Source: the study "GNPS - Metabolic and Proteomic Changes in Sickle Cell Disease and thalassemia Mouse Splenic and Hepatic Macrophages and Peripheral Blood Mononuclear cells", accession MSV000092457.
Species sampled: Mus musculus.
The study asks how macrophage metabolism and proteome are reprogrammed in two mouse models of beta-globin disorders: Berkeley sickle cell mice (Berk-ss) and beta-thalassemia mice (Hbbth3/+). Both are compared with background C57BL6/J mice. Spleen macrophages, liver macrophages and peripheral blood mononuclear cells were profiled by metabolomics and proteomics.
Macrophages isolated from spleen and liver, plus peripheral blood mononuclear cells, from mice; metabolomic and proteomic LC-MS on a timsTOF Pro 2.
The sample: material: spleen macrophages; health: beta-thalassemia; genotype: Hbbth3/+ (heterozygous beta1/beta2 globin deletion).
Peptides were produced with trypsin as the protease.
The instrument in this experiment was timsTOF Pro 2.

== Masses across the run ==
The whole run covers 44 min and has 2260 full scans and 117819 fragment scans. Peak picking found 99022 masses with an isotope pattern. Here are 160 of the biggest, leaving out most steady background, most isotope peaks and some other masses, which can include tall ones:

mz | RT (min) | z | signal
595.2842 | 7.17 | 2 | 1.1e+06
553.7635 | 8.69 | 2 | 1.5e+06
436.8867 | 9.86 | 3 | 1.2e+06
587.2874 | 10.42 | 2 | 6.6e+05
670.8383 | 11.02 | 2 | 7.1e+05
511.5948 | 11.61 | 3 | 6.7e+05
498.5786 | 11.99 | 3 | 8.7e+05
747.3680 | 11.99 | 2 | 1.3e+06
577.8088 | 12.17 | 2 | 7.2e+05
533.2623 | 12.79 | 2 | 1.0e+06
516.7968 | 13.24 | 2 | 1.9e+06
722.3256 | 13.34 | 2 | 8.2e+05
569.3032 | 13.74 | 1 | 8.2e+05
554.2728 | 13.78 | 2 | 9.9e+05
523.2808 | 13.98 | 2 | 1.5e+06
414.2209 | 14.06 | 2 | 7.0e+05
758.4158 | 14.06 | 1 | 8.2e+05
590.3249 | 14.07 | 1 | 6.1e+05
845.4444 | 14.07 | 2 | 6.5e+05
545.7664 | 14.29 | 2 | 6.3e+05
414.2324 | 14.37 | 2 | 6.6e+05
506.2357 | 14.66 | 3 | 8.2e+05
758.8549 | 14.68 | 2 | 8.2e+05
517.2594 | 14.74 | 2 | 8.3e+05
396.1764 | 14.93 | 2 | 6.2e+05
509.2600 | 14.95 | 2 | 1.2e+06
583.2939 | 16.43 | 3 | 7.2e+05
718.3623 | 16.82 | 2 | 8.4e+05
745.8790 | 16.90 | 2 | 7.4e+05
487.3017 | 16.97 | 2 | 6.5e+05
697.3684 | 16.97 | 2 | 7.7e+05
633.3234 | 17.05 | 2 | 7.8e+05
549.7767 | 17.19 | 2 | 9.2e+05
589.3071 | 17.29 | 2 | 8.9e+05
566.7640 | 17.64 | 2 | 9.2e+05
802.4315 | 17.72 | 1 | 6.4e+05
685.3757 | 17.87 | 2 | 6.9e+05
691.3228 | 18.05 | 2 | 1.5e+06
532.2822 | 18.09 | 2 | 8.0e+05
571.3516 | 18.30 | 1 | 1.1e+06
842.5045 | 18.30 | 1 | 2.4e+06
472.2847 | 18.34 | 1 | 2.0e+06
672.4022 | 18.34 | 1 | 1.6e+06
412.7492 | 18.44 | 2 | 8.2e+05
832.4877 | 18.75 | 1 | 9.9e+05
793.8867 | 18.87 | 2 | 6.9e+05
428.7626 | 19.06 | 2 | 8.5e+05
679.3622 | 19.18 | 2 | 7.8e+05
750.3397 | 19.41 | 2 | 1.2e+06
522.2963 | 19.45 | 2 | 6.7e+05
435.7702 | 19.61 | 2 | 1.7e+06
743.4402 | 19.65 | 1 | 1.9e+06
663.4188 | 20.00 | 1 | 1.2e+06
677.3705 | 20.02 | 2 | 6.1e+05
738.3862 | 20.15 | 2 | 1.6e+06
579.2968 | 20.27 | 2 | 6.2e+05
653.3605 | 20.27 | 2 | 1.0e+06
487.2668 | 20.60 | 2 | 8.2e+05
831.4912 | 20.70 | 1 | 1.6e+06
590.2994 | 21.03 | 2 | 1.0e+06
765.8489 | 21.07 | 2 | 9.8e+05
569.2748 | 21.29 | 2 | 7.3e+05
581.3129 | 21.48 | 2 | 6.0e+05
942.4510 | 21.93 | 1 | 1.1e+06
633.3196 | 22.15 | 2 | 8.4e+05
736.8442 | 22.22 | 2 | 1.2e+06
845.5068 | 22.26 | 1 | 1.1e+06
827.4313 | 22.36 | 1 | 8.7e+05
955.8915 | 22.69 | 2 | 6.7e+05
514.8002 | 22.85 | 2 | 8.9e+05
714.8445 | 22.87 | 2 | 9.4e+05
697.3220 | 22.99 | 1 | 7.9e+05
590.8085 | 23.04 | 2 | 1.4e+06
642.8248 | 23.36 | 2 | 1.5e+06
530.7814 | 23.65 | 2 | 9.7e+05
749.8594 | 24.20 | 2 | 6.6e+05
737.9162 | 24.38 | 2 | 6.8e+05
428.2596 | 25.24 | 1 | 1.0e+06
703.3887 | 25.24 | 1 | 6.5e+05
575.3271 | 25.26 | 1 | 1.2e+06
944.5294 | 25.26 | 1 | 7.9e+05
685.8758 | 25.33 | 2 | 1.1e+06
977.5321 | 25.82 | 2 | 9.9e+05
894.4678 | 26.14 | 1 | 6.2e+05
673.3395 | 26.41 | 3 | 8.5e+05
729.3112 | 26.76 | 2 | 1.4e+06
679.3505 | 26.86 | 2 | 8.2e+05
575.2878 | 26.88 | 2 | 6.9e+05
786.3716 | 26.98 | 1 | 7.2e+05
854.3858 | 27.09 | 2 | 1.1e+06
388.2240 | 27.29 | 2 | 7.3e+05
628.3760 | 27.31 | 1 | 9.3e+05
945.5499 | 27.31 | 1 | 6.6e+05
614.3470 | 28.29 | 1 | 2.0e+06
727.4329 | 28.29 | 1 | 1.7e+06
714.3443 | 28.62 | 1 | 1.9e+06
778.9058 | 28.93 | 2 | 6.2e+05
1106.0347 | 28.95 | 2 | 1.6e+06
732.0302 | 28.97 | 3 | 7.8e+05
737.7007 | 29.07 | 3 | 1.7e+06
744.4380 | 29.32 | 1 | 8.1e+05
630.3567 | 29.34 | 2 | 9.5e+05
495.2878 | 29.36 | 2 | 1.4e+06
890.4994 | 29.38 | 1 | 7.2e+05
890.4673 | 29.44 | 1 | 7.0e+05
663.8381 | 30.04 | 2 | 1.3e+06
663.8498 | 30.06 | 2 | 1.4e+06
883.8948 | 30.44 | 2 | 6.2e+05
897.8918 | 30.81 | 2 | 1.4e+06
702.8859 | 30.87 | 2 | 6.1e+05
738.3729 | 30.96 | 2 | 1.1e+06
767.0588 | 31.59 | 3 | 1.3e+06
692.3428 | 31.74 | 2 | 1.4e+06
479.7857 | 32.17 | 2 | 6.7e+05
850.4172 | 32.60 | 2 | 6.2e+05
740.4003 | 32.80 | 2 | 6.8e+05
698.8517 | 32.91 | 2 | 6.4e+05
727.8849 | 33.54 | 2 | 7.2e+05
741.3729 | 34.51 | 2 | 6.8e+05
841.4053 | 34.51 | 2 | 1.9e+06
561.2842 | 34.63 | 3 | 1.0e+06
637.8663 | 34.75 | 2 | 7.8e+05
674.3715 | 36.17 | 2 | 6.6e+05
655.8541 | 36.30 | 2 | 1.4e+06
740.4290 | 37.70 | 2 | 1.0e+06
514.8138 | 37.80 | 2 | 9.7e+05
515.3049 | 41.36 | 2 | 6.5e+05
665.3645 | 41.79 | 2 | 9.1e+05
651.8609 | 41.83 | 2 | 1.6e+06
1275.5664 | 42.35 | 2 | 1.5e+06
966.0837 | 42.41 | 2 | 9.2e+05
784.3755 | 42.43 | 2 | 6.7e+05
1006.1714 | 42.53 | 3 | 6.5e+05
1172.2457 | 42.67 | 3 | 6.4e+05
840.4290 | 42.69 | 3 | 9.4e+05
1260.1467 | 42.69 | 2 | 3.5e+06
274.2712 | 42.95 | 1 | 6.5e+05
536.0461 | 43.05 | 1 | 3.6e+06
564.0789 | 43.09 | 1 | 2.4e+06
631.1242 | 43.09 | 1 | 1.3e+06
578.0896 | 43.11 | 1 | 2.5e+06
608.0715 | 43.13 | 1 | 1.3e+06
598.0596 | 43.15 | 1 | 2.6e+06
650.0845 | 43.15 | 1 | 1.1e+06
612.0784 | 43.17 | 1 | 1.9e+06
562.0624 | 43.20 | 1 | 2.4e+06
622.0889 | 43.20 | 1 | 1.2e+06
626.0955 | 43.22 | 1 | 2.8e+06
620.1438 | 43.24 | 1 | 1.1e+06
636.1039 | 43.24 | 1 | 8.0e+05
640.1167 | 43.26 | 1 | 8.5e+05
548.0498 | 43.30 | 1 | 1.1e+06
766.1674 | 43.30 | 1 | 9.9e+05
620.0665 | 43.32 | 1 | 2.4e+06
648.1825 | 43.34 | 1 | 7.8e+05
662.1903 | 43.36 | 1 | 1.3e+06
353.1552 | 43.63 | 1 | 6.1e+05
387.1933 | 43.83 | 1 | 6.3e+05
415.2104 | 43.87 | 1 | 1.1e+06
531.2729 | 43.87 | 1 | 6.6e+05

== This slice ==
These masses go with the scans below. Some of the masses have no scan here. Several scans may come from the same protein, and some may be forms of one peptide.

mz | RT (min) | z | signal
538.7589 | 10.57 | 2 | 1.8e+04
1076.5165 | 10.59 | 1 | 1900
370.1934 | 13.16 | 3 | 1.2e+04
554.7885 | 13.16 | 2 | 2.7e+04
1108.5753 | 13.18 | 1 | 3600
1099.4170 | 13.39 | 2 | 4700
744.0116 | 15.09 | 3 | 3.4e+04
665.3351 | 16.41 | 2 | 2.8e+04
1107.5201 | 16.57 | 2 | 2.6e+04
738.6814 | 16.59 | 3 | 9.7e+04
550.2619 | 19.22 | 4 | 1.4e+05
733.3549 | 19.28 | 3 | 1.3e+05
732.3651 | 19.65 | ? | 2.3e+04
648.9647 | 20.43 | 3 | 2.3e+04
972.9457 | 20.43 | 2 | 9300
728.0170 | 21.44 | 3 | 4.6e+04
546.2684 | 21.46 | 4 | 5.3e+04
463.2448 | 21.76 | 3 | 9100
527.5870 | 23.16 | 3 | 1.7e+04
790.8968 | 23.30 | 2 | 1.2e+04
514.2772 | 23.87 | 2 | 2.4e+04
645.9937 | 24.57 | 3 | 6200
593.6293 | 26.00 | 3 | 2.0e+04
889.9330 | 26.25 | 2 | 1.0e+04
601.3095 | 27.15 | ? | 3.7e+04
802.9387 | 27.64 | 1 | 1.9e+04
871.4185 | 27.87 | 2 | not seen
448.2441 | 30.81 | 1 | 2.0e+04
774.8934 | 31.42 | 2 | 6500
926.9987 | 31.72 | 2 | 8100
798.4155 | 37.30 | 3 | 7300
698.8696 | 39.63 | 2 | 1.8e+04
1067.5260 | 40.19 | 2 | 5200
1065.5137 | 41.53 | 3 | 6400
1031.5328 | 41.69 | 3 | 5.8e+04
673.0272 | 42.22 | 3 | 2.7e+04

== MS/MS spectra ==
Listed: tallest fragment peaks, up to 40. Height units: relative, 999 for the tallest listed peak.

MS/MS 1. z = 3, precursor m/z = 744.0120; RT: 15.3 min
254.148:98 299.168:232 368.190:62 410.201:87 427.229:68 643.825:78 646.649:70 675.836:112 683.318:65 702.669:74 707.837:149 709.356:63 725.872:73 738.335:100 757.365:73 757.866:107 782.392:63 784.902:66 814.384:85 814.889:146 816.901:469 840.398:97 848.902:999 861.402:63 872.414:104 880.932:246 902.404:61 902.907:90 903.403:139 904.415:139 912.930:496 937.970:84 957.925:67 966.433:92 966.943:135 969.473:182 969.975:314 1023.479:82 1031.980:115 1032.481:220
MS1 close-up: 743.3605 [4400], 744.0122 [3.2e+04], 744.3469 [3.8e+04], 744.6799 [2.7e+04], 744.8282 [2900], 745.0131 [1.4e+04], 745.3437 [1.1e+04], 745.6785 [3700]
Likeliest peptide: ANLQC[Carbamidomethyl]NVEM[Dioxidation]QAINM[Oxidation]HRPR
Assignment confidence: 0.30
Source protein: Ear6 protein (Ear6, Q923L7), if the peptide is right
Fragment ions:
902.40 y14^2
966.43 y15^2
299.17 b3
427.23 b4
957.93 y15-17^2
410.20 b4-17
738.34 prec-17^3
902.91 y14^2+i
903.40 y14^2+2i
966.94 y15^2+i

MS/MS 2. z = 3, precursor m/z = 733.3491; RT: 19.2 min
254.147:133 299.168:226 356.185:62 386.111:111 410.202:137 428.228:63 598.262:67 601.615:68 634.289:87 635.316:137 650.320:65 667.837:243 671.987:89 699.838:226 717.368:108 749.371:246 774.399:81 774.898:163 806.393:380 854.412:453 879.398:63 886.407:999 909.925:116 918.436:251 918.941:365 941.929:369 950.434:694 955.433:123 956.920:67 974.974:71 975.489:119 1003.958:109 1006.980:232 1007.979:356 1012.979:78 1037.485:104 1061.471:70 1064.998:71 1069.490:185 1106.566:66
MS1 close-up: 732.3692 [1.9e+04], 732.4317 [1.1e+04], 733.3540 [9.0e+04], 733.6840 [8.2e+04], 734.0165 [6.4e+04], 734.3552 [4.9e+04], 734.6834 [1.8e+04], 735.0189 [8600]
Likeliest peptide: ANLQC[Carbamidomethyl]NVEM[Oxidation]QAINMHRPR
Assignment confidence: 0.50
Other candidates: ANLQC[Carbamidomethyl]NVEMQAINM[Oxidation]HRPR - 0.40
The peaks do not settle the modification site.
Source protein: Ear6 protein (Ear6, Q923L7)
Fragment ions, taking the likeliest candidate:
635.32 y10^2
699.84 y11^2
749.37 y12^2
806.39 y13^2
886.41 y14^2
950.43 y15^2
1006.98 y16^2
299.17 b3
667.84 y11-64^2
717.37 y12-64^2
774.40 y13-64^2
854.41 y14-64^2
918.44 y15-64^2
941.93 y15-17^2
974.97 y16-64^2
410.20 b4-17
1003.96 b17-17^2
918.94 y15-64^2+i

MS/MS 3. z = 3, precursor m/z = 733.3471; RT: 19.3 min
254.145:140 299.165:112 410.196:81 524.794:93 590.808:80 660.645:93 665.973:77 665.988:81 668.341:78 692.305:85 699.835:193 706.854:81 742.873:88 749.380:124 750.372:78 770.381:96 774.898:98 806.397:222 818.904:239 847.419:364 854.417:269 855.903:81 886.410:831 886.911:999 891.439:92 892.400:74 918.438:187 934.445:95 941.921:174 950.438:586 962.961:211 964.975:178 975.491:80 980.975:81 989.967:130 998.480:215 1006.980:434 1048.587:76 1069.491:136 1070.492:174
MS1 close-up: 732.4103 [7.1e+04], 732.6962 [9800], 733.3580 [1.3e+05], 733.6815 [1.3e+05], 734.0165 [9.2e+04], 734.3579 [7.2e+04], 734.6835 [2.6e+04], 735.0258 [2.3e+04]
Likeliest peptide: ANLQC[Carbamidomethyl]NVEM[Oxidation]QAINMHRPR
Assignment confidence: 0.55
Other candidates: ANLQC[Carbamidomethyl]NVEMQAINM[Oxidation]HRPR - 0.35
The peaks do not settle the modification site.
Source protein: Ear6 protein (Ear6, Q923L7)
Fragment ions, taking the likeliest candidate:
699.84 y11^2
749.38 y12^2
806.40 y13^2
886.41 y14^2
950.44 y15^2
1006.98 y16^2
918.44 y15-64^2
941.92 y15-17^2
998.48 y16-17^2
886.91 y14^2+i

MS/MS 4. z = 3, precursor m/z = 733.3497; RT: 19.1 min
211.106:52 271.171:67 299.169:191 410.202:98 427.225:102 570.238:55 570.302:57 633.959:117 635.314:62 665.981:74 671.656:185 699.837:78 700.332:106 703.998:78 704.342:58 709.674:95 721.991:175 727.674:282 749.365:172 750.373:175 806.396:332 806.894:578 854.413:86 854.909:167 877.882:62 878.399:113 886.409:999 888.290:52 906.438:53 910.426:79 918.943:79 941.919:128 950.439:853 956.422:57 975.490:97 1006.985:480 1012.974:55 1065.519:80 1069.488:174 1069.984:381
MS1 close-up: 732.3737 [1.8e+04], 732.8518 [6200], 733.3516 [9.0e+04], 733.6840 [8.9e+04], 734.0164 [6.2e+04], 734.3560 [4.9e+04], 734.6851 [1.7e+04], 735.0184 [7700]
Likeliest peptide: ANLQC[Carbamidomethyl]NVEM[Oxidation]QAINMHRPR
Assignment confidence: 0.50
Other candidates: ANLQC[Carbamidomethyl]NVEMQAINM[Oxidation]HRPR - 0.40
The peaks do not settle the modification site.
Source protein: Ear6 protein (Ear6, Q923L7)
Fragment ions, taking the likeliest candidate:
635.31 y10^2
699.84 y11^2
749.37 y12^2
806.40 y13^2
886.41 y14^2
950.44 y15^2
633.96 y15^3
1006.99 y16^2
671.66 y16^3
709.67 y17^3
299.17 b3
427.23 b4
854.41 y14-64^2
877.88 y14-17^2
941.92 y15-17^2
410.20 b4-17
570.24 b5-17
727.67 prec-17^3
700.33 y11^2+i
806.89 y13^2+i
854.91 y14-64^2+i

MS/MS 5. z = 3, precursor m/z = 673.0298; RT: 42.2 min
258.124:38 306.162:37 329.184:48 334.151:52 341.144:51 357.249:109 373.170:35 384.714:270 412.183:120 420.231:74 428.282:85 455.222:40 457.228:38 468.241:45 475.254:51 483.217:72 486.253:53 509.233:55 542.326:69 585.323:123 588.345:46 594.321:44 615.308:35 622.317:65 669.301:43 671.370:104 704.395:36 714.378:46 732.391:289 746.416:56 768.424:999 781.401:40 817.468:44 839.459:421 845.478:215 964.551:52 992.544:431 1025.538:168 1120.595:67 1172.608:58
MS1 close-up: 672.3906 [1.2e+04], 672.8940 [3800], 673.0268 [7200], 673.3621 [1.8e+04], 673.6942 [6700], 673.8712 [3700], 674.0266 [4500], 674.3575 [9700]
Likeliest peptide: KEDLVFIFWAPENAPLK
Assignment confidence: 0.99
Source protein: Cofilin-1 (Cfl1, P18760)
Fragment ions:
357.25 y3
428.28 y4
542.33 y5
671.37 y6
768.42 y7
384.71 y7^2
839.46 y8
420.23 y8^2
1025.54 y9
1172.61 y10
373.17 b3
486.25 b4
585.32 b5
732.39 b6
845.48 b7
992.54 b8
468.24 b4-18
714.38 b6-18
704.40 a6
964.55 a8
258.12 int. WA
334.15 int. FW
341.14 int. PEN
412.18 int. APEN
457.23 int. EDLV
475.25 int. DLVF
509.23 int. PENAP
622.32 int. PENAPL

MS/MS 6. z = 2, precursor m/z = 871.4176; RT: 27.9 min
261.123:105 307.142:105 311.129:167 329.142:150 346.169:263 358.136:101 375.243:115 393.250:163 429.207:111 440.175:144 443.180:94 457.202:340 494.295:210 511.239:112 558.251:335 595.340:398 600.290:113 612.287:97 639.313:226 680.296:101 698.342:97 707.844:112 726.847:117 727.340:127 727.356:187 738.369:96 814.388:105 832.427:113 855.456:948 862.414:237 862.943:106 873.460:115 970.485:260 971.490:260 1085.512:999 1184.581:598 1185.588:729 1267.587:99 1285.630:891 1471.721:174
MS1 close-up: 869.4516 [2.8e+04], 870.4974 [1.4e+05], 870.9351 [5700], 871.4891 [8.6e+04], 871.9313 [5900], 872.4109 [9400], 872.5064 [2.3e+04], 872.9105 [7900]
Likeliest peptide: GDVGQTVDDPYTTFVK
Assignment confidence: 0.99
Source protein: Cofilin-1 (Cfl1, P18760)
Fragment ions:
393.25 y3
494.30 y4
595.34 y5
855.46 y7
970.49 y8
1085.51 y9
1184.58 y10
1285.63 y11
329.14 b4
457.20 b5
558.25 b6
698.34 y12-18^2
726.85 y13-18^2
727.34 y13-17^2
440.18 b5-17
639.31 b7-18
429.21 a5
862.41 prec-18^2
261.12 int. PY
971.49 y8+i
1185.59 y10+i

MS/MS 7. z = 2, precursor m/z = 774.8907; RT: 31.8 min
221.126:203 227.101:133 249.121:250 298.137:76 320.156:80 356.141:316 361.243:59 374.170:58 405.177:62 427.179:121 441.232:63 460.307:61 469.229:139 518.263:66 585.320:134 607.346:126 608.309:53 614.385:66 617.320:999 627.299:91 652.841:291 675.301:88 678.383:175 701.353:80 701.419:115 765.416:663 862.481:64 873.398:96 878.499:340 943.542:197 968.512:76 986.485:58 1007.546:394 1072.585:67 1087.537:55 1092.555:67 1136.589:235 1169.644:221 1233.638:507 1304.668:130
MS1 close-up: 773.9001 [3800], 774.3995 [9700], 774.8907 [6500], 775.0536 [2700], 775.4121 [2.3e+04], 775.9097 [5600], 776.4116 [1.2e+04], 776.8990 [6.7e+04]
Likeliest peptide: FPEVEDVVM[Oxidation]VNVR
Assignment confidence: 0.90
Source protein: Eukaryotic translation initiation factor 2 subunit 1 (Eif2s1, Q6ZWX6)
Fragment ions:
1304.67 y11
652.84 y11^2
701.35 y12^2
374.17 b3
617.32 y5-17

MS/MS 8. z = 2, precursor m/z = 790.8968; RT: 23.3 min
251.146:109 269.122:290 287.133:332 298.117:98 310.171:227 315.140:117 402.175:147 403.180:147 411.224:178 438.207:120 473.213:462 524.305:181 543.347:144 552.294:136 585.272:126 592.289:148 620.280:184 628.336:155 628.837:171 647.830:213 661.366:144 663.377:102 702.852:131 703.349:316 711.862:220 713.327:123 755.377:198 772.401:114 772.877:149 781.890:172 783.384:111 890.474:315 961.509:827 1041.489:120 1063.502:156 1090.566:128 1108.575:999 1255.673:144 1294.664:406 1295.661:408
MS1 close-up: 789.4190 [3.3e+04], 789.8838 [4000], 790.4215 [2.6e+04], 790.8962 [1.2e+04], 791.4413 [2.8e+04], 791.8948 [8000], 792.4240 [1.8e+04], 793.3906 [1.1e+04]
Likeliest peptide: ASQWFATQHITYK
Assignment confidence: 0.99
Source protein: Ear6 protein (Ear6, Q923L7)
Fragment ions:
310.17 y2
411.22 y3
524.31 y4
661.37 y5
890.47 y7
961.51 y8
1108.58 y9
1294.66 y10
647.83 y10^2
711.86 y11^2
755.38 y12^2
287.13 b3
473.21 b4
620.28 b5
772.40 y6-17
1090.57 y9-18
702.85 y11-18^2
703.35 y11-17^2
269.12 b3-18
592.29 a5
781.89 prec-18^2
402.18 int. SQW
438.21 int. ATQH
1295.66 y10+i

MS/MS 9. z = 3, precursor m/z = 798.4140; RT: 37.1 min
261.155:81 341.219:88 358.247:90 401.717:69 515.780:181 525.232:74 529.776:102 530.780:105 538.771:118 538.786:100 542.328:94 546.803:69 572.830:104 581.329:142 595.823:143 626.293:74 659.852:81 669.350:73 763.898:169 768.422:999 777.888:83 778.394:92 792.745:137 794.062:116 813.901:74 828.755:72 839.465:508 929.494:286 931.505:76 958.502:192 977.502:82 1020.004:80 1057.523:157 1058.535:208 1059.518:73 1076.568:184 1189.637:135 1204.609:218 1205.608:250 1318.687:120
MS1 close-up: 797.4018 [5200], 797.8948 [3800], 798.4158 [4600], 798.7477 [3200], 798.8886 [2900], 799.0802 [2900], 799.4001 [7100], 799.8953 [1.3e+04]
Likeliest peptide: ESKKEDLVFIFW[Dioxidation]APENAPLK
Assignment confidence: 0.40
Source protein: Cofilin-1 (Cfl1, P18760), if the peptide is right
Fragment ions:
542.33 y5
768.42 y7
839.47 y8
1057.52 y9
1204.61 y10
929.49 b8
1076.57 b9
538.79 b9^2
1189.64 b10
777.89 b12^2
1058.54 b9-18
1059.52 b9-17
529.78 b9-18^2
1318.69 b11-18
659.85 b11-18^2
792.75 prec-17^3
626.29 int. FIFW[Dioxidation]
778.39 b12^2+i
1205.61 y10+i

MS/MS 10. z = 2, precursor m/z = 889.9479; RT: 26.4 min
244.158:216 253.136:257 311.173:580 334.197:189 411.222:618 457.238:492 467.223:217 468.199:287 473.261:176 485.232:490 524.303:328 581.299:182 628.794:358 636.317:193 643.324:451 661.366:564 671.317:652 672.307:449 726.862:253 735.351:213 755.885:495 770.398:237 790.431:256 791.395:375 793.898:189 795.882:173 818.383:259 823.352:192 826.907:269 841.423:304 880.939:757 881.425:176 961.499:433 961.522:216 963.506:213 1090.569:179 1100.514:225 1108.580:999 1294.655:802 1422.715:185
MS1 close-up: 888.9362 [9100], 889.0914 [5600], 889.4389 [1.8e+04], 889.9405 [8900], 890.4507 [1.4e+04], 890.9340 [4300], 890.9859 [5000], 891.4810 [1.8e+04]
Against scan 8, the neutral mass is about 198.10 Da heavier. Recurring here: scan 8's y3, y4, y5, y8, y9 and y10. Moved by the same mass: scan 8's b3 to 485.23 (b5 here), b4 to 671.32 (b6 here), b5 to 818.38 (b7 here).
Likeliest peptide: PTASQWFATQHITYK
Assignment confidence: 0.99
Source protein: Ear6 protein (Ear6, Q923L7)
Fragment ions:
411.22 y3
524.30 y4
661.37 y5
961.50 y8
1108.58 y9
1294.66 y10
1422.72 y11
841.42 y14^2
485.23 b5
671.32 b6
818.38 b7
735.35 b13^2
1090.57 y9-18
467.22 b5-18
1100.51 b10-18
726.86 b13-17^2
457.24 a5
880.94 prec-18^2
881.43 prec-17^2

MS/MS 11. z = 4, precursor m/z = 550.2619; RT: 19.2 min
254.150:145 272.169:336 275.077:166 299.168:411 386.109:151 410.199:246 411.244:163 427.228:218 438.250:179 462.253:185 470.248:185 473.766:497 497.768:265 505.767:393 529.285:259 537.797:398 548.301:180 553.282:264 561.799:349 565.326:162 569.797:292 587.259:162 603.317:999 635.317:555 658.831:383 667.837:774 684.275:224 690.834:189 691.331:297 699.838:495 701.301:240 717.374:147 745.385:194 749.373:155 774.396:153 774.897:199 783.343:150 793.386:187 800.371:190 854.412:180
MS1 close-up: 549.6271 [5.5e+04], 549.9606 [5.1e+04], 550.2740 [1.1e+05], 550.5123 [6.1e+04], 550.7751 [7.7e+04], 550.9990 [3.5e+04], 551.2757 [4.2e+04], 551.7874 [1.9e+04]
Likeliest peptide: ANLQC[Carbamidomethyl]NVEM[Oxidation]QAINMHRPR
Assignment confidence: 0.50
Other candidates: ANLQC[Carbamidomethyl]NVEMQAINM[Oxidation]HRPR - 0.45
The peaks do not settle the modification site.
Source protein: Ear6 protein (Ear6, Q923L7)
Fragment ions, taking the likeliest candidate:
272.17 y2
565.33 y4
462.25 y7^2
497.77 y8^2
561.80 y9^2
635.32 y10^2
699.84 y11^2
749.37 y12^2
299.17 b3
427.23 b4
587.26 b5
701.30 b6
800.37 b7
411.24 y3-17
548.30 y4-17
793.39 y6-17
553.28 y9-17^2
603.32 y10-64^2
667.84 y11-64^2
690.83 y11-18^2
691.33 y11-17^2
717.37 y12-64^2
410.20 b4-17
684.28 b6-17
783.34 b7-17

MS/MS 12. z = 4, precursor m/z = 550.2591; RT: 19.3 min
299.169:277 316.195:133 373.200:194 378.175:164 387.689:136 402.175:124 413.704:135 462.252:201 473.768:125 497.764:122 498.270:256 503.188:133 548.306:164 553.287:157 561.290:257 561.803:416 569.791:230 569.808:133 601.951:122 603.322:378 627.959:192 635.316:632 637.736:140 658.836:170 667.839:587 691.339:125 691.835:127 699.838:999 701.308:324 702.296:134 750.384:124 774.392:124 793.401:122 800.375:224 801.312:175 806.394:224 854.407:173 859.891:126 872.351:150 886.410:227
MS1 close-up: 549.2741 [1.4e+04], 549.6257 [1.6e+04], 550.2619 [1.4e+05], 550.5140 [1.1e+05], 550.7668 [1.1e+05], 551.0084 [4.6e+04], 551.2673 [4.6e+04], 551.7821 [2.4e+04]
Likeliest peptide: ANLQC[Carbamidomethyl]NVEM[Oxidation]QAINMHRPR
Assignment confidence: 0.95
Source protein: Ear6 protein (Ear6, Q923L7)
Fragment ions:
462.25 y7^2
497.76 y8^2
561.80 y9^2
635.32 y10^2
699.84 y11^2
806.39 y13^2
886.41 y14^2
299.17 b3
701.31 b6
800.38 b7
548.31 y4-17
793.40 y6-17
553.29 y9-17^2
603.32 y10-64^2
667.84 y11-64^2
691.34 y11-17^2
774.39 y13-64^2
854.41 y14-64^2
503.19 int. C[Carbamidomethyl]NVE
691.84 y11-17^2+i

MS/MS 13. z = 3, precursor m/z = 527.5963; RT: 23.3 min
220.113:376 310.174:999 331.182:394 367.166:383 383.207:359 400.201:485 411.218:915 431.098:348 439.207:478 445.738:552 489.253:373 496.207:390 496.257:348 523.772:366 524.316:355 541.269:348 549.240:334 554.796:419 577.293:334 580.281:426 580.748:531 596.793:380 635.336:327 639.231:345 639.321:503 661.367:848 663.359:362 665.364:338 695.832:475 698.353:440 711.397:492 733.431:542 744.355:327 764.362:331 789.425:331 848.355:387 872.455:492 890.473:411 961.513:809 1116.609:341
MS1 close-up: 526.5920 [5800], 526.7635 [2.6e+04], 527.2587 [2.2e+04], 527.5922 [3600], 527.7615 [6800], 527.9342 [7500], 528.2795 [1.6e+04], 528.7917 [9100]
The same neutral mass as scan 8, at another charge and at about the same time. Recurring here: scan 8's y2, y3, y4, y5, y7 and y8.
Likeliest peptide: ASQWFATQHITYK
Assignment confidence: 0.99
Source protein: Ear6 protein (Ear6, Q923L7)
Fragment ions:
310.17 y2
411.22 y3
524.32 y4
661.37 y5
331.18 y5^2
789.43 y6
890.47 y7
445.74 y7^2
961.51 y8
554.80 y9^2
872.46 y7-18
639.32 y10-17^2

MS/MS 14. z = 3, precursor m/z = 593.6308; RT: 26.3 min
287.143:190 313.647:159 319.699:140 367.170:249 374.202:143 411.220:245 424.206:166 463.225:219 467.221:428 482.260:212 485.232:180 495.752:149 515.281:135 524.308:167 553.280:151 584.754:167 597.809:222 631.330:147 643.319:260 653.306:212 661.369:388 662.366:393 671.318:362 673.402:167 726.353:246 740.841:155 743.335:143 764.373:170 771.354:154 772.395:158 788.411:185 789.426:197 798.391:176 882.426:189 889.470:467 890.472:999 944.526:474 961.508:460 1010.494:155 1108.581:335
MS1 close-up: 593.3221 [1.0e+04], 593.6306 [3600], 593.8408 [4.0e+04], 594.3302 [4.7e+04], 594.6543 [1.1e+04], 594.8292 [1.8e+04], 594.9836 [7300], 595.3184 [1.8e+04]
Same neutral mass as scan 10, in a different charge state and at about the same time. The peaks in common include scan 10's b5, b6, y3, y4, y5, y8 and y9.
Likeliest peptide: PTASQWFATQHITYK
Assignment confidence: 0.99
Source protein: Ear6 protein (Ear6, Q923L7)
Fragment ions:
411.22 y3
524.31 y4
661.37 y5
789.43 y6
890.47 y7
961.51 y8
1108.58 y9
485.23 b5
671.32 b6
772.40 y6-17
467.22 b5-18
653.31 b6-18
726.35 b13-18^2
643.32 a6
367.17 int. TQH

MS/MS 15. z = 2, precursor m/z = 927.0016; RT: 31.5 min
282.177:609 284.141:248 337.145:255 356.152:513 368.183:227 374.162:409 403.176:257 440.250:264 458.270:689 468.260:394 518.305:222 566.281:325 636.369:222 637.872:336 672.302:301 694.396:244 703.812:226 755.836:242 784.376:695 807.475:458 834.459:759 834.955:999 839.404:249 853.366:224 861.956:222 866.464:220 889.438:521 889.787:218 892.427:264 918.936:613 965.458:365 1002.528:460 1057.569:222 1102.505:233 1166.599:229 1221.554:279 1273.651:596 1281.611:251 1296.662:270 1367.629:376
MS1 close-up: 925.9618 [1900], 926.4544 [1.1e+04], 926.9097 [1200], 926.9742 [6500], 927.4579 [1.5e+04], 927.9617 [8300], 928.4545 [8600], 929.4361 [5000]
Likeliest peptide: NAPALISEYSLHVPSVR
Assignment confidence: 0.90
Source protein: Inositol 1,4,5-trisphosphate receptor-interacting protein (Itprip, Q3TNL8)
Fragment ions:
458.27 y4
694.40 y6
807.48 y7
1057.57 y9
1273.65 y11
834.46 y15^2
1296.66 b12
337.15 b4-17
282.18 int. PAL
834.96 y15^2+i
Probably mixed in: ASQSISDYLHWYQQK (2+, m/z 927.44): b4 374.16, b9 965.46, b10 1102.51, y10 1367.63

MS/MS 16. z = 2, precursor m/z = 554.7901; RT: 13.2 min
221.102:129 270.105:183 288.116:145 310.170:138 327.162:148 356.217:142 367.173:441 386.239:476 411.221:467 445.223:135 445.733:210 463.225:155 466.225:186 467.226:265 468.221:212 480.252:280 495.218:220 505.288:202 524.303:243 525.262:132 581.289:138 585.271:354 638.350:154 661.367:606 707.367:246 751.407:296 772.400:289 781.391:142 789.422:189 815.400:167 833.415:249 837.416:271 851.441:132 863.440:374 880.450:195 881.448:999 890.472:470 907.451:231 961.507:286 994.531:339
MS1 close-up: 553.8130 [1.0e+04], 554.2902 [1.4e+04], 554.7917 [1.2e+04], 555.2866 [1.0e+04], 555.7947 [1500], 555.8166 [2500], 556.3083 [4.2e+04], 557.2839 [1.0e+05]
Relative to scan 13, the neutral mass is about 472.20 Da lighter. Recurring here: scan 13's y2, y3, y4, y5, y6, y7, y7^2 and y8.
Likeliest peptide: FATQHITYK
Assignment confidence: 0.99
Source protein: Ear6 protein (Ear6, Q923L7)
Fragment ions:
310.17 y2
411.22 y3
524.30 y4
661.37 y5
789.42 y6
890.47 y7
445.73 y7^2
961.51 y8
585.27 b5
772.40 y6-17
781.39 b7-18
367.17 int. TQH
480.25 int. TQHI

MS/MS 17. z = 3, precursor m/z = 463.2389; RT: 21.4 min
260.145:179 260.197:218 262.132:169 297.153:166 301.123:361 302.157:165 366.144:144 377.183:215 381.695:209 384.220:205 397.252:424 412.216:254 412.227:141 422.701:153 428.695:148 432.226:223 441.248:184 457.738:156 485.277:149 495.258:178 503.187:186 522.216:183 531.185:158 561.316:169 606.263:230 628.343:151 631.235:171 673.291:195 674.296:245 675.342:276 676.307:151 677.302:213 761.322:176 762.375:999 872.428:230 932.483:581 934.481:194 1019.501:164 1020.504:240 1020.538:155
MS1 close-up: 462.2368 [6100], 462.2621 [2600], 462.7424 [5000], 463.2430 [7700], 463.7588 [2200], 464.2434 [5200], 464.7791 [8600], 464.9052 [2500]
Likeliest peptide: LTGPSGLSDYHLK
Assignment confidence: 0.98
Source protein: Inositol 1,4,5-trisphosphate receptor-interacting protein (Itprip, Q3TNL8)
Fragment ions:
260.20 y2
397.25 y3
675.34 y5
762.38 y6
381.70 y6^2
932.48 y8
1019.50 y9
457.74 y8-18^2
495.26 b6-18
503.19 int. SDYH

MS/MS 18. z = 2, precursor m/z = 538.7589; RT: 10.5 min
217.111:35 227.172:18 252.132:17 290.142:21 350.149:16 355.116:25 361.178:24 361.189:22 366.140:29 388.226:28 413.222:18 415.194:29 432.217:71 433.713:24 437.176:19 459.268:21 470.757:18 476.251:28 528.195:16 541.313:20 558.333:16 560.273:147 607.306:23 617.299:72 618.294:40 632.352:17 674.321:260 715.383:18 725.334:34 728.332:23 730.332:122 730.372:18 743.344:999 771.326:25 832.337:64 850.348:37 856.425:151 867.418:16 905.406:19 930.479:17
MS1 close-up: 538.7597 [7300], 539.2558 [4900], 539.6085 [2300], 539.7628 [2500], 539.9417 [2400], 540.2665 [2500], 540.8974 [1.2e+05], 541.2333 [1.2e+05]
Likeliest peptide: M[Oxidation]AGDQVANVR
Assignment confidence: 0.90
Source protein: Serine/threonine-protein phosphatase 2A 65 kDa regulatory subunit A beta isoform (Ppp2r1b, Q7TNP2)
Fragment ions:
388.23 y3
459.27 y4
558.33 y5
541.31 y5-17

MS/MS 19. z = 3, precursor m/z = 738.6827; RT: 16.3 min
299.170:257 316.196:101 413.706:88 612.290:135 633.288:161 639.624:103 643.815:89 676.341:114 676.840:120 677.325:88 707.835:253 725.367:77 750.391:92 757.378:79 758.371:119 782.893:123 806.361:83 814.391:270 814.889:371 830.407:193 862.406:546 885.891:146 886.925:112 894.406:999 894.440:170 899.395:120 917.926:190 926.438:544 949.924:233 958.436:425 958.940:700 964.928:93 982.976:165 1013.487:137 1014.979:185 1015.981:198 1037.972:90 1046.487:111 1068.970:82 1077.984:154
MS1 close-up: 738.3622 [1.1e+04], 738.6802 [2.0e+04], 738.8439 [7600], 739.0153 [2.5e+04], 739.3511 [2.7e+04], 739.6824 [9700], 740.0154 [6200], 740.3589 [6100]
Against scan 12, the neutral mass is about 16.02 Da heavier. The peaks in common include that scan's b3. Shifted by that mass, divided by the ion's charge: that scan's y11^2 to 707.84, y13^2 to 814.39, y14^2 to 894.41.
Likeliest peptide: ANLQC[Carbamidomethyl]NVEM[Oxidation]QAINM[Oxidation]HRPR
Assignment confidence: 0.90
Source protein: Ear6 protein (Ear6, Q923L7)
Fragment ions:
413.71 y6^2
707.84 y11^2
757.38 y12^2
814.39 y13^2
894.41 y14^2
958.44 y15^2
1014.98 y16^2
299.17 b3
725.37 y12-64^2
862.41 y14-64^2
885.89 y14-17^2
926.44 y15-64^2
949.92 y15-17^2
982.98 y16-64^2
814.89 y13^2+i
958.94 y15^2+i

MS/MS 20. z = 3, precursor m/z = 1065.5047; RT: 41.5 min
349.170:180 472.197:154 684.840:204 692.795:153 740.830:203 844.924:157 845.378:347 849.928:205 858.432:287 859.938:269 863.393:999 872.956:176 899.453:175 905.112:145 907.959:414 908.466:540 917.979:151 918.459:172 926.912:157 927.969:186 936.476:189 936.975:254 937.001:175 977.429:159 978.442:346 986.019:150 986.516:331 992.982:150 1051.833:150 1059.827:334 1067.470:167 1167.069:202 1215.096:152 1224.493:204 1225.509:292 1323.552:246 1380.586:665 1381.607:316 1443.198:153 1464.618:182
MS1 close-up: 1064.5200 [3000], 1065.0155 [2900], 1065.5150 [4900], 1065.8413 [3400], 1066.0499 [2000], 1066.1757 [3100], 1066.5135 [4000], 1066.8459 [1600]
Likeliest peptide: C[Pyro-carbamidomethyl]KGLNTFLHTSFINVVGVC[Carbamidomethyl]SNPSGLC[Carbamidomethyl]SDK
Assignment confidence: 0.30
Source protein: Ear6 protein (Ear6, Q923L7), if the peptide is right
Fragment ions:
349.17 y3
863.39 y8
977.43 y9
1224.49 y11
1323.55 y12
1380.59 y13
858.43 b15^2
907.96 b16^2
936.48 b17^2
986.02 b18^2
1215.10 b22^2
845.38 y8-18
899.45 b8-18
849.93 b15-17^2
927.97 b17-17^2
1059.83 prec-17^3
908.47 b16^2+i
936.98 b17^2+i
986.52 b18^2+i

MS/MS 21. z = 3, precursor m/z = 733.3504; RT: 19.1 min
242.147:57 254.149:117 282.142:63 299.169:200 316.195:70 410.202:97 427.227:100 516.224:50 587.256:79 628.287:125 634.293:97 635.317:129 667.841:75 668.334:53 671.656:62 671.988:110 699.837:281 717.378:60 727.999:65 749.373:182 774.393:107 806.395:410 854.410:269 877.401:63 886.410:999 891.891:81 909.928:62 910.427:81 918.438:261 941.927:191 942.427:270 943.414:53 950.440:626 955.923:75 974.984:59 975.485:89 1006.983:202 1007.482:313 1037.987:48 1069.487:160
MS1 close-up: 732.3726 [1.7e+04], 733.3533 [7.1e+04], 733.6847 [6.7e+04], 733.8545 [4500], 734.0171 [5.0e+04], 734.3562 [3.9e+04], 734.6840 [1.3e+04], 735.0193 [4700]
Likeliest peptide: ANLQC[Carbamidomethyl]NVEM[Oxidation]QAINMHRPR
Assignment confidence: 0.45
Other candidates: ANLQC[Carbamidomethyl]NVEMQAINM[Oxidation]HRPR - 0.45
The peaks do not settle the modification site.
Source protein: Ear6 protein (Ear6, Q923L7)
Fragment ions, taking the likeliest candidate:
635.32 y10^2
699.84 y11^2
749.37 y12^2
806.40 y13^2
886.41 y14^2
950.44 y15^2
1006.98 y16^2
671.66 y16^3
299.17 b3
427.23 b4
587.26 b5
667.84 y11-64^2
717.38 y12-64^2
774.39 y13-64^2
854.41 y14-64^2
877.40 y14-18^2
918.44 y15-64^2
941.93 y15-17^2
974.98 y16-64^2
282.14 b3-17
410.20 b4-17
242.15 int. LQ
516.22 int. NLQC[Carbamidomethyl]
671.99 y16^3+i
942.43 y15-17^2+i
975.49 y16-64^2+i
1007.48 y16^2+i

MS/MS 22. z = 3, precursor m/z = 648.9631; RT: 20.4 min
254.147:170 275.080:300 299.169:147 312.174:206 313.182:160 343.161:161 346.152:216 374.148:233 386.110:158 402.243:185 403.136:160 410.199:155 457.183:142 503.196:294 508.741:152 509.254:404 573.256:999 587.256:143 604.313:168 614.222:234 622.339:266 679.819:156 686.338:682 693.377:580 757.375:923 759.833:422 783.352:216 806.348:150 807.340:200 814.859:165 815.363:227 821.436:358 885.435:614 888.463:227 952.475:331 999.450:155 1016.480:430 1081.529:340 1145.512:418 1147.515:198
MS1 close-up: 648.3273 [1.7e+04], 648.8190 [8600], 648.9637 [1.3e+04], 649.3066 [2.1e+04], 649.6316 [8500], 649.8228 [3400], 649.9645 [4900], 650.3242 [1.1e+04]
Compared with scan 12, this peptide measures about 253.14 Da lighter. Shared peaks include that scan's b3. Shifted by that mass, divided by the ion's charge: that scan's y10^2 to 508.74 (y8^2 here), y13^2 to 679.82 (y11^2 here), y14^2 to 759.83 (y12^2 here).
Likeliest peptide: ANLQC[Carbamidomethyl]NVEMQAINM[Oxidation]HR
Assignment confidence: 0.99
Source protein: Ear6 protein (Ear6, Q923L7)
Fragment ions:
312.17 y2
573.26 y4
686.34 y5
757.38 y6
885.44 y7
1016.48 y8
508.74 y8^2
1145.51 y9
679.82 y11^2
759.83 y12^2
299.17 b3
587.26 b5
509.25 y4-64
622.34 y5-64
693.38 y6-64
821.44 y7-64
952.48 y8-64
999.45 y8-17
814.86 y13-18^2
410.20 b4-17
783.35 b7-17
275.08 int. C[Carbamidomethyl]N
343.16 int. NVE
374.15 int. C[Carbamidomethyl]NV
403.14 int. QC[Carbamidomethyl]N
815.36 y13-18^2+i

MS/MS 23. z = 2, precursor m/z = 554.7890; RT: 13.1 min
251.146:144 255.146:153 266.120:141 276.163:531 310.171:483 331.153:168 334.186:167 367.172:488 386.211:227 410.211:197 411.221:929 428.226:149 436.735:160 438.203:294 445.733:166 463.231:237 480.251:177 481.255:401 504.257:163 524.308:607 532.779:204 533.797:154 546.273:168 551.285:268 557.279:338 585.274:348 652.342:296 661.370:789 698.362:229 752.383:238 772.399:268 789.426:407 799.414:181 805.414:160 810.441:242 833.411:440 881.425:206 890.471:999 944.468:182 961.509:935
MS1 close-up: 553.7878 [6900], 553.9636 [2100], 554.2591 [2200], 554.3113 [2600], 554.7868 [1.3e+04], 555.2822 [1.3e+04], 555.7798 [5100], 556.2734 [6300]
Same precursor as scan 16 and at about the same time. Recurring here: scan 16's y2, y3, y4, y5, y6, y7, y7^2 and y8.
Likeliest peptide: FATQHITYK
Assignment confidence: 0.99
Source protein: Ear6 protein (Ear6, Q923L7)
Fragment ions:
310.17 y2
411.22 y3
524.31 y4
661.37 y5
789.43 y6
890.47 y7
445.73 y7^2
961.51 y8
481.26 y8^2
585.27 b5
698.36 b6
799.41 b7
772.40 y6-17
386.21 y6-18^2
436.74 y7-18^2
944.47 b8-18
557.28 a5
546.27 prec-17^2
367.17 int. TQH

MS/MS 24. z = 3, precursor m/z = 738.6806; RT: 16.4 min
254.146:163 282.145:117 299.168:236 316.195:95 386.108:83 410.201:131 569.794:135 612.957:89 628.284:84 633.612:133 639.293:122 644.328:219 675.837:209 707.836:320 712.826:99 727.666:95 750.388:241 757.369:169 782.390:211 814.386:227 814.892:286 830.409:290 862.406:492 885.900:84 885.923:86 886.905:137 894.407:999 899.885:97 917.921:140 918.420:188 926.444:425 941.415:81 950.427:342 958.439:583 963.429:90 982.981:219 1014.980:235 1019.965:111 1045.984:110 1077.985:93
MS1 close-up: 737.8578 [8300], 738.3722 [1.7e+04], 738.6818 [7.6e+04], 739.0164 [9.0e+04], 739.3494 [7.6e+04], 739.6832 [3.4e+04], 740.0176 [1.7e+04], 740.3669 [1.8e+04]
The same precursor as scan 19 and at about the same time. Recurring here: that scan's b3, y11^2, y12^2, y13^2, y14^2, y15^2 and y16^2.
Likeliest peptide: ANLQC[Carbamidomethyl]NVEM[Oxidation]QAINM[Oxidation]HRPR
Assignment confidence: 0.90
Source protein: Ear6 protein (Ear6, Q923L7)
Fragment ions:
569.79 y9^2
707.84 y11^2
757.37 y12^2
814.39 y13^2
894.41 y14^2
958.44 y15^2
639.29 y15^3
1014.98 y16^2
299.17 b3
675.84 y11-64^2
782.39 y13-64^2
862.41 y14-64^2
885.90 y14-17^2
982.98 y16-64^2
282.15 b3-17
410.20 b4-17
963.43 b16-17^2
814.89 y13^2+i

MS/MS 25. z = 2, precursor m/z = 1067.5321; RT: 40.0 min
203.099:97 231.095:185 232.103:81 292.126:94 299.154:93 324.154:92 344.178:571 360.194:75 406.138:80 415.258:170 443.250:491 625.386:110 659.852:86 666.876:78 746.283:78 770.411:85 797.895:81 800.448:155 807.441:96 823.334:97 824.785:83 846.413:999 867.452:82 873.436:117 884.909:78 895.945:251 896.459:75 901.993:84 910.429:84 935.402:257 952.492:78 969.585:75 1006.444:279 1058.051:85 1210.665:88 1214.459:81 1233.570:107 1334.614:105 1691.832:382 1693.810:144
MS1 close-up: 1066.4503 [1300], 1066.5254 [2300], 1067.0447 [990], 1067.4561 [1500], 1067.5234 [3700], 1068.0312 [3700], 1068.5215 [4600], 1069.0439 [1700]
Likeliest peptide: TEIVPLFTNLASDEQDSVR
Assignment confidence: 0.90
Source protein: Serine/threonine-protein phosphatase 2A 65 kDa regulatory subunit A beta isoform (Ppp2r1b, Q7TNP2)
Fragment ions:
935.40 y8
1006.44 y9
1233.57 y11
1334.61 y12
797.90 y14^2
1691.83 y15
846.41 y15^2
895.95 y16^2
952.49 y17^2
231.10 b2
344.18 b3
443.25 b4
800.45 b7
203.10 a2

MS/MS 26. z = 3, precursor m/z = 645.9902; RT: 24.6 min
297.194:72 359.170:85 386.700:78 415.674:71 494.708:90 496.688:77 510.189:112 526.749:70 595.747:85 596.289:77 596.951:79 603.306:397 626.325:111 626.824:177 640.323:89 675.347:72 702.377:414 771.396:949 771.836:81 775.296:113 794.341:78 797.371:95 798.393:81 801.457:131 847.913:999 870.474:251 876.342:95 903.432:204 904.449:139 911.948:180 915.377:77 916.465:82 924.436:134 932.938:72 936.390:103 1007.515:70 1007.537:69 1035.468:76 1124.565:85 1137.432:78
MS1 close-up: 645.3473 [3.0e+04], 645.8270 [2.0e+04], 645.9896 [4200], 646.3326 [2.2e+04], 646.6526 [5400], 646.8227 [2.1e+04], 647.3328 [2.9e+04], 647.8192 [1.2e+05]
Likeliest peptide: IQTNNNPFHVPIEEQR
Assignment confidence: 0.90
Source protein: Transcription factor p65 (Rela, Q04207)
Fragment ions:
771.40 y6
870.47 y7
1007.54 y8
626.33 y10^2
847.91 y14^2
911.95 y15^2
903.43 y15-17^2
640.32 prec-17^3
359.17 int. NPF

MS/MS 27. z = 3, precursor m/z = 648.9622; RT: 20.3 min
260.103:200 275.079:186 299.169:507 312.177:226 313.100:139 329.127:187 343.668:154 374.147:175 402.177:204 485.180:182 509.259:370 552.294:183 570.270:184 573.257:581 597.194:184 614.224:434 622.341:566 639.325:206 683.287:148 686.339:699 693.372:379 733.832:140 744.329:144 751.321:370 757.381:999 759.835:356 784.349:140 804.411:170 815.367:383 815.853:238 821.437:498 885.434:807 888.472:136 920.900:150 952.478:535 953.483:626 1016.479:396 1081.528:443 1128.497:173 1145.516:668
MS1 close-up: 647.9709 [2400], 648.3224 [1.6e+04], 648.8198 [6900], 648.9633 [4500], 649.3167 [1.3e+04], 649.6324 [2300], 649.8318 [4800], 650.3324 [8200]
Same precursor as scan 22 and at about the same time. Shared peaks include scan 22's y2, y4, y5, y6, y7, y8, y9 and y12^2.
Likeliest peptide: ANLQC[Carbamidomethyl]NVEMQAINM[Oxidation]HR
Assignment confidence: 0.99
Source protein: Ear6 protein (Ear6, Q923L7)
Fragment ions:
312.18 y2
573.26 y4
686.34 y5
343.67 y5^2
757.38 y6
885.43 y7
1016.48 y8
1145.52 y9
759.84 y12^2
299.17 b3
509.26 y4-64
622.34 y5-64
821.44 y7-64
952.48 y8-64
1128.50 y9-17
751.32 y12-17^2
683.29 b6-18
260.10 int. MQ
275.08 int. C[Carbamidomethyl]N
374.15 int. C[Carbamidomethyl]NV
402.18 int. LQC[Carbamidomethyl]
953.48 y8-64+i

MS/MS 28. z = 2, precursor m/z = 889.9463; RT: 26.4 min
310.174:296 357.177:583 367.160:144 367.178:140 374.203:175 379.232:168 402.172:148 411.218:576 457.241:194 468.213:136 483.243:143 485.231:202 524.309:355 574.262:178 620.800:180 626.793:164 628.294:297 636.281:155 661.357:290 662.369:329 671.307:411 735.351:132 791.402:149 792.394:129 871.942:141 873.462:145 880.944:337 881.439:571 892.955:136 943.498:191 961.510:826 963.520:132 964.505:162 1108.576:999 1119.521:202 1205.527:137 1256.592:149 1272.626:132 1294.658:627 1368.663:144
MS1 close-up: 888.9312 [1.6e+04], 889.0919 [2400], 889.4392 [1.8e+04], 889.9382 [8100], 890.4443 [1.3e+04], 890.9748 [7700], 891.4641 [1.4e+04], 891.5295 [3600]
Same precursor as scan 10 and at about the same time. The peaks in common include scan 10's b6, b13^2, y3, y4, y5, y8, y9 and y10.
Likeliest peptide: PTASQWFATQHITYK
Assignment confidence: 0.99
Source protein: Ear6 protein (Ear6, Q923L7)
Fragment ions:
310.17 y2
411.22 y3
524.31 y4
661.36 y5
961.51 y8
1108.58 y9
1294.66 y10
357.18 b4
485.23 b5
671.31 b6
628.29 b11^2
1368.66 b12
735.35 b13^2
873.46 y7-17
943.50 y8-18
468.21 b5-17
457.24 a5
880.94 prec-18^2
881.44 prec-17^2

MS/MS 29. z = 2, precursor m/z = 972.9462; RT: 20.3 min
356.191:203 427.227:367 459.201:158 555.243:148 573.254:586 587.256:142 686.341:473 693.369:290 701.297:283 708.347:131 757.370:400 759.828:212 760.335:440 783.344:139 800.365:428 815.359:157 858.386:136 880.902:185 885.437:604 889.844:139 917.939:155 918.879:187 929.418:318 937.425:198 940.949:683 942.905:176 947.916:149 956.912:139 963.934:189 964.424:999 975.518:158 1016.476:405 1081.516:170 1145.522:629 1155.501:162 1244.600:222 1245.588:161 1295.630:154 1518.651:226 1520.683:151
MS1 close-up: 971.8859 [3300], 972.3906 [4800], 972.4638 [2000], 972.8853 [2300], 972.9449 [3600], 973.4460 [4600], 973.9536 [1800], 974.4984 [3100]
Same neutral mass as scan 22, at another charge and at about the same time. Recurring here: scan 22's b5, y4, y5, y6, y7, y8, y9 and y12^2.
Likeliest peptide: ANLQC[Carbamidomethyl]NVEMQAINM[Oxidation]HR
Assignment confidence: 0.95
Source protein: Ear6 protein (Ear6, Q923L7)
Fragment ions:
573.25 y4
686.34 y5
757.37 y6
885.44 y7
1016.48 y8
1145.52 y9
1244.60 y10
1518.65 y12
759.83 y12^2
937.43 y15^2
427.23 b4
587.26 b5
701.30 b6
800.37 b7
929.42 b8
555.24 y4-18
1081.52 y9-64
815.36 y13-17^2
783.34 b7-17
963.93 prec-18^2
964.42 prec-17^2
356.19 int. NLQ

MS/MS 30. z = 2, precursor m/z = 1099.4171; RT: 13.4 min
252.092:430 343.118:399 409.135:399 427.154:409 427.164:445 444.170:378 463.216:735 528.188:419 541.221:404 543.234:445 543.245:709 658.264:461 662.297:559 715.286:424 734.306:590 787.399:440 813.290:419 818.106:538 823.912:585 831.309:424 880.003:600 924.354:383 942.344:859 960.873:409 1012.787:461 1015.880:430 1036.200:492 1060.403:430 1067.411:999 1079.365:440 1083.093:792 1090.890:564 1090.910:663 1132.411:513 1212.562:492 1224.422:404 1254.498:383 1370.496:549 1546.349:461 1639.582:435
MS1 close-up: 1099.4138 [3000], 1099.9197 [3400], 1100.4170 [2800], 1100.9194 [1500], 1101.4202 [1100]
Likeliest peptide: ENAEVDGDDDAEEM[Oxidation]EAKAED
Assignment confidence: 0.90
Source protein: Eukaryotic translation initiation factor 2 subunit 1 (Eif2s1, Q6ZWX6)
Fragment ions:
662.30 y6
1067.41 y9
942.34 y17^2
444.17 b4
543.25 b5
658.26 b6
715.29 b7
813.29 b8-17
1090.91 prec-17^2

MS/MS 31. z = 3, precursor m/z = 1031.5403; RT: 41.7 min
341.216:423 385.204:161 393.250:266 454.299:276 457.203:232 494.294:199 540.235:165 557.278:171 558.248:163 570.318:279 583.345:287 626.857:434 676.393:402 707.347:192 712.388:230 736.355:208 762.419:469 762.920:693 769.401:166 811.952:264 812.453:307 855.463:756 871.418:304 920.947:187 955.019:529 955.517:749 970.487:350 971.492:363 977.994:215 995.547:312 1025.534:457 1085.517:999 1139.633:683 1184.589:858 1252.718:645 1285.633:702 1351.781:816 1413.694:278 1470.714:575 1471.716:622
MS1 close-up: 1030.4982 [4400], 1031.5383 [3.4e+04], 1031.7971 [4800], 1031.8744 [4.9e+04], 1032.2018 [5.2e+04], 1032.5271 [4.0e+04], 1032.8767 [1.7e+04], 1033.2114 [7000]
Against scan 6, this peptide measures about 1350.78 Da heavier. Recurring here: that scan's y3, y4, y7, y8, y9, y10 and y11.
Likeliest peptide: NIILEEGKEILVGDVGQTVDDPYTTFVK
Assignment confidence: 0.99
Source protein: Cofilin-1 (Cfl1, P18760)
Fragment ions:
393.25 y3
494.29 y4
855.46 y7
970.49 y8
1085.52 y9
1184.59 y10
1285.63 y11
1413.69 y12
707.35 y12^2
1470.71 y13
871.42 y16^2
920.95 y17^2
341.22 b3
454.30 b4
583.35 b5
712.39 b6
769.40 b7
1139.63 b10
570.32 b10^2
1252.72 b11
626.86 b11^2
1351.78 b12
676.39 b12^2
762.42 b14^2
811.95 b15^2
955.02 b18^2
995.55 b19-18^2
1025.53 prec-18^3
762.92 b14^2+i
812.45 b15^2+i
955.52 b18^2+i
971.49 y8+i
1471.72 y13+i

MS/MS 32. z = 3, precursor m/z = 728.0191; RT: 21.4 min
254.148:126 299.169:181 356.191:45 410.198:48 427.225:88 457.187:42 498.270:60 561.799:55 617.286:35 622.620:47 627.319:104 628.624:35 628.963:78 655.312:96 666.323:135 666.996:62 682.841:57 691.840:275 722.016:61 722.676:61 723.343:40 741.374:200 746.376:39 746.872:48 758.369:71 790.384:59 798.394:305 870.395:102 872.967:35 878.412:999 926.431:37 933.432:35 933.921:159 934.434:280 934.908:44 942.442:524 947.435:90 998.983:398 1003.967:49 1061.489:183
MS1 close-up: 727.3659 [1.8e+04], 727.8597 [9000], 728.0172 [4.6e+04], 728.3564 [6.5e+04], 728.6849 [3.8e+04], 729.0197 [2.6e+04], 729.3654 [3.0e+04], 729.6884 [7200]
Against scan 12, the neutral mass is about 15.97 Da lighter. The peaks in common include that scan's b3 and y9^2. Moved by the same mass, divided by the ion's charge: that scan's y10^2 to 627.32, y11^2 to 691.84, y13^2 to 798.39, y14^2 to 878.41.
Likeliest peptide: ANLQC[Carbamidomethyl]NVEMQAINMHRPR
Assignment confidence: 0.90
Source protein: Ear6 protein (Ear6, Q923L7)
Fragment ions:
561.80 y9^2
627.32 y10^2
691.84 y11^2
741.37 y12^2
798.39 y13^2
878.41 y14^2
942.44 y15^2
628.62 y15^3
998.98 y16^2
666.32 y16^3
299.17 b3
427.23 b4
682.84 y11-18^2
933.43 y15-18^2
933.92 y15-17^2
410.20 b4-17
947.44 b16-17^2
722.02 prec-18^3
356.19 int. NLQ

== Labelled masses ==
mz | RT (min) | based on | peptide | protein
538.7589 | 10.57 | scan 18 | M[Oxidation]AGDQVANVR | Ppp2r1b
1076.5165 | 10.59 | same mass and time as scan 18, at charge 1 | M[Oxidation]AGDQVANVR | Ppp2r1b
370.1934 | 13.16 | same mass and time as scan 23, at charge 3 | FATQHITYK | Ear6
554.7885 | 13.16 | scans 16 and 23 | FATQHITYK | Ear6
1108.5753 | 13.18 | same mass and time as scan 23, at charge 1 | FATQHITYK | Ear6
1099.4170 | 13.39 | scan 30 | ENAEVDGDDDAEEM[Oxidation]EAKAED | Eif2s1
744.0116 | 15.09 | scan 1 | ANLQC[Carbamidomethyl]NVEM[Dioxidation]QAINM[Oxidation]HRPR (only a guess) | Ear6, if the peptide is right
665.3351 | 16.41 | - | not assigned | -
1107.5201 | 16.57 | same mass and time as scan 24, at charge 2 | ANLQC[Carbamidomethyl]NVEM[Oxidation]QAINM[Oxidation]HRPR | Ear6
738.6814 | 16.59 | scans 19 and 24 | ANLQC[Carbamidomethyl]NVEM[Oxidation]QAINM[Oxidation]HRPR | Ear6
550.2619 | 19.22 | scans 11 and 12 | ANLQC[Carbamidomethyl]NVEM[Oxidation]QAINMHRPR | Ear6
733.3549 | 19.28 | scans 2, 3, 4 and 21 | ANLQC[Carbamidomethyl]NVEM[Oxidation]QAINMHRPR (site uncertain) | Ear6
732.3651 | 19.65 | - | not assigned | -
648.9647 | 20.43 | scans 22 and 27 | ANLQC[Carbamidomethyl]NVEMQAINM[Oxidation]HR | Ear6
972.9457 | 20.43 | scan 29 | ANLQC[Carbamidomethyl]NVEMQAINM[Oxidation]HR | Ear6
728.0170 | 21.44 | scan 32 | ANLQC[Carbamidomethyl]NVEMQAINMHRPR | Ear6
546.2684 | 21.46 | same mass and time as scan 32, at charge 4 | ANLQC[Carbamidomethyl]NVEMQAINMHRPR | Ear6
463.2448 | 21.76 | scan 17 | LTGPSGLSDYHLK | Itprip
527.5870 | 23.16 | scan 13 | ASQWFATQHITYK | Ear6
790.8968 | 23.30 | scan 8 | ASQWFATQHITYK | Ear6
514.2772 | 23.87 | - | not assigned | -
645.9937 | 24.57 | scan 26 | IQTNNNPFHVPIEEQR | Rela
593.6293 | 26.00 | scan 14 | PTASQWFATQHITYK | Ear6
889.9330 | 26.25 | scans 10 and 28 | PTASQWFATQHITYK | Ear6
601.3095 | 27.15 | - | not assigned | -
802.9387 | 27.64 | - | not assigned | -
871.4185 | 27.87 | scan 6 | GDVGQTVDDPYTTFVK | Cfl1
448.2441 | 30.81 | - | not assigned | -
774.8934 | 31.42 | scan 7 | FPEVEDVVM[Oxidation]VNVR | Eif2s1
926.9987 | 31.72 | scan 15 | NAPALISEYSLHVPSVR | Itprip
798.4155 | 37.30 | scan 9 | ESKKEDLVFIFW[Dioxidation]APENAPLK (only a guess) | Cfl1, if the peptide is right
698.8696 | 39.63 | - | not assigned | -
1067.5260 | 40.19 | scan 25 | TEIVPLFTNLASDEQDSVR | Ppp2r1b
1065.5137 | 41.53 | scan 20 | C[Pyro-carbamidomethyl]KGLNTFLHTSFINVVGVC[Carbamidomethyl]SNPSGLC[Carbamidomethyl]SDK (only a guess) | Ear6, if the peptide is right
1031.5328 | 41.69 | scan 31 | NIILEEGKEILVGDVGQTVDDPYTTFVK | Cfl1
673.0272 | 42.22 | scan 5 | KEDLVFIFWAPENAPLK | Cfl1

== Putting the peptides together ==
- Scans 2, 3, 4, 8, 10, 11, 12, 13, 14, 16, 19, 21, 22, 23, 24, 27, 28, 29 and 32: 5 peptides of Ear6 protein (Ear6, Q923L7). These scans cover residues 28-60 of its 155 residues. Scans 1 and 20 may belong here too.
- Scans 5, 6 and 31: 3 peptides of Cofilin-1 (Cfl1, P18760). These scans cover residues 46-73 and 96-112 of its 166 residues. Scan 9 may belong here too.
- Scans 7 and 30: 2 peptides of Eukaryotic translation initiation factor 2 subunit 1 (Eif2s1, Q6ZWX6). These scans cover residues 13-25 and 296-315 of its 315 residues.
- Scans 15 and 17: 2 peptides of Inositol 1,4,5-trisphosphate receptor-interacting protein (Itprip, Q3TNL8). These scans cover residues 425-437 and 529-545 of its 555 residues.
- Scans 18 and 25: 2 peptides of Serine/threonine-protein phosphatase 2A 65 kDa regulatory subunit A beta isoform (Ppp2r1b, Q7TNP2). These scans cover residues 215-233 and 540-549 of its 601 residues.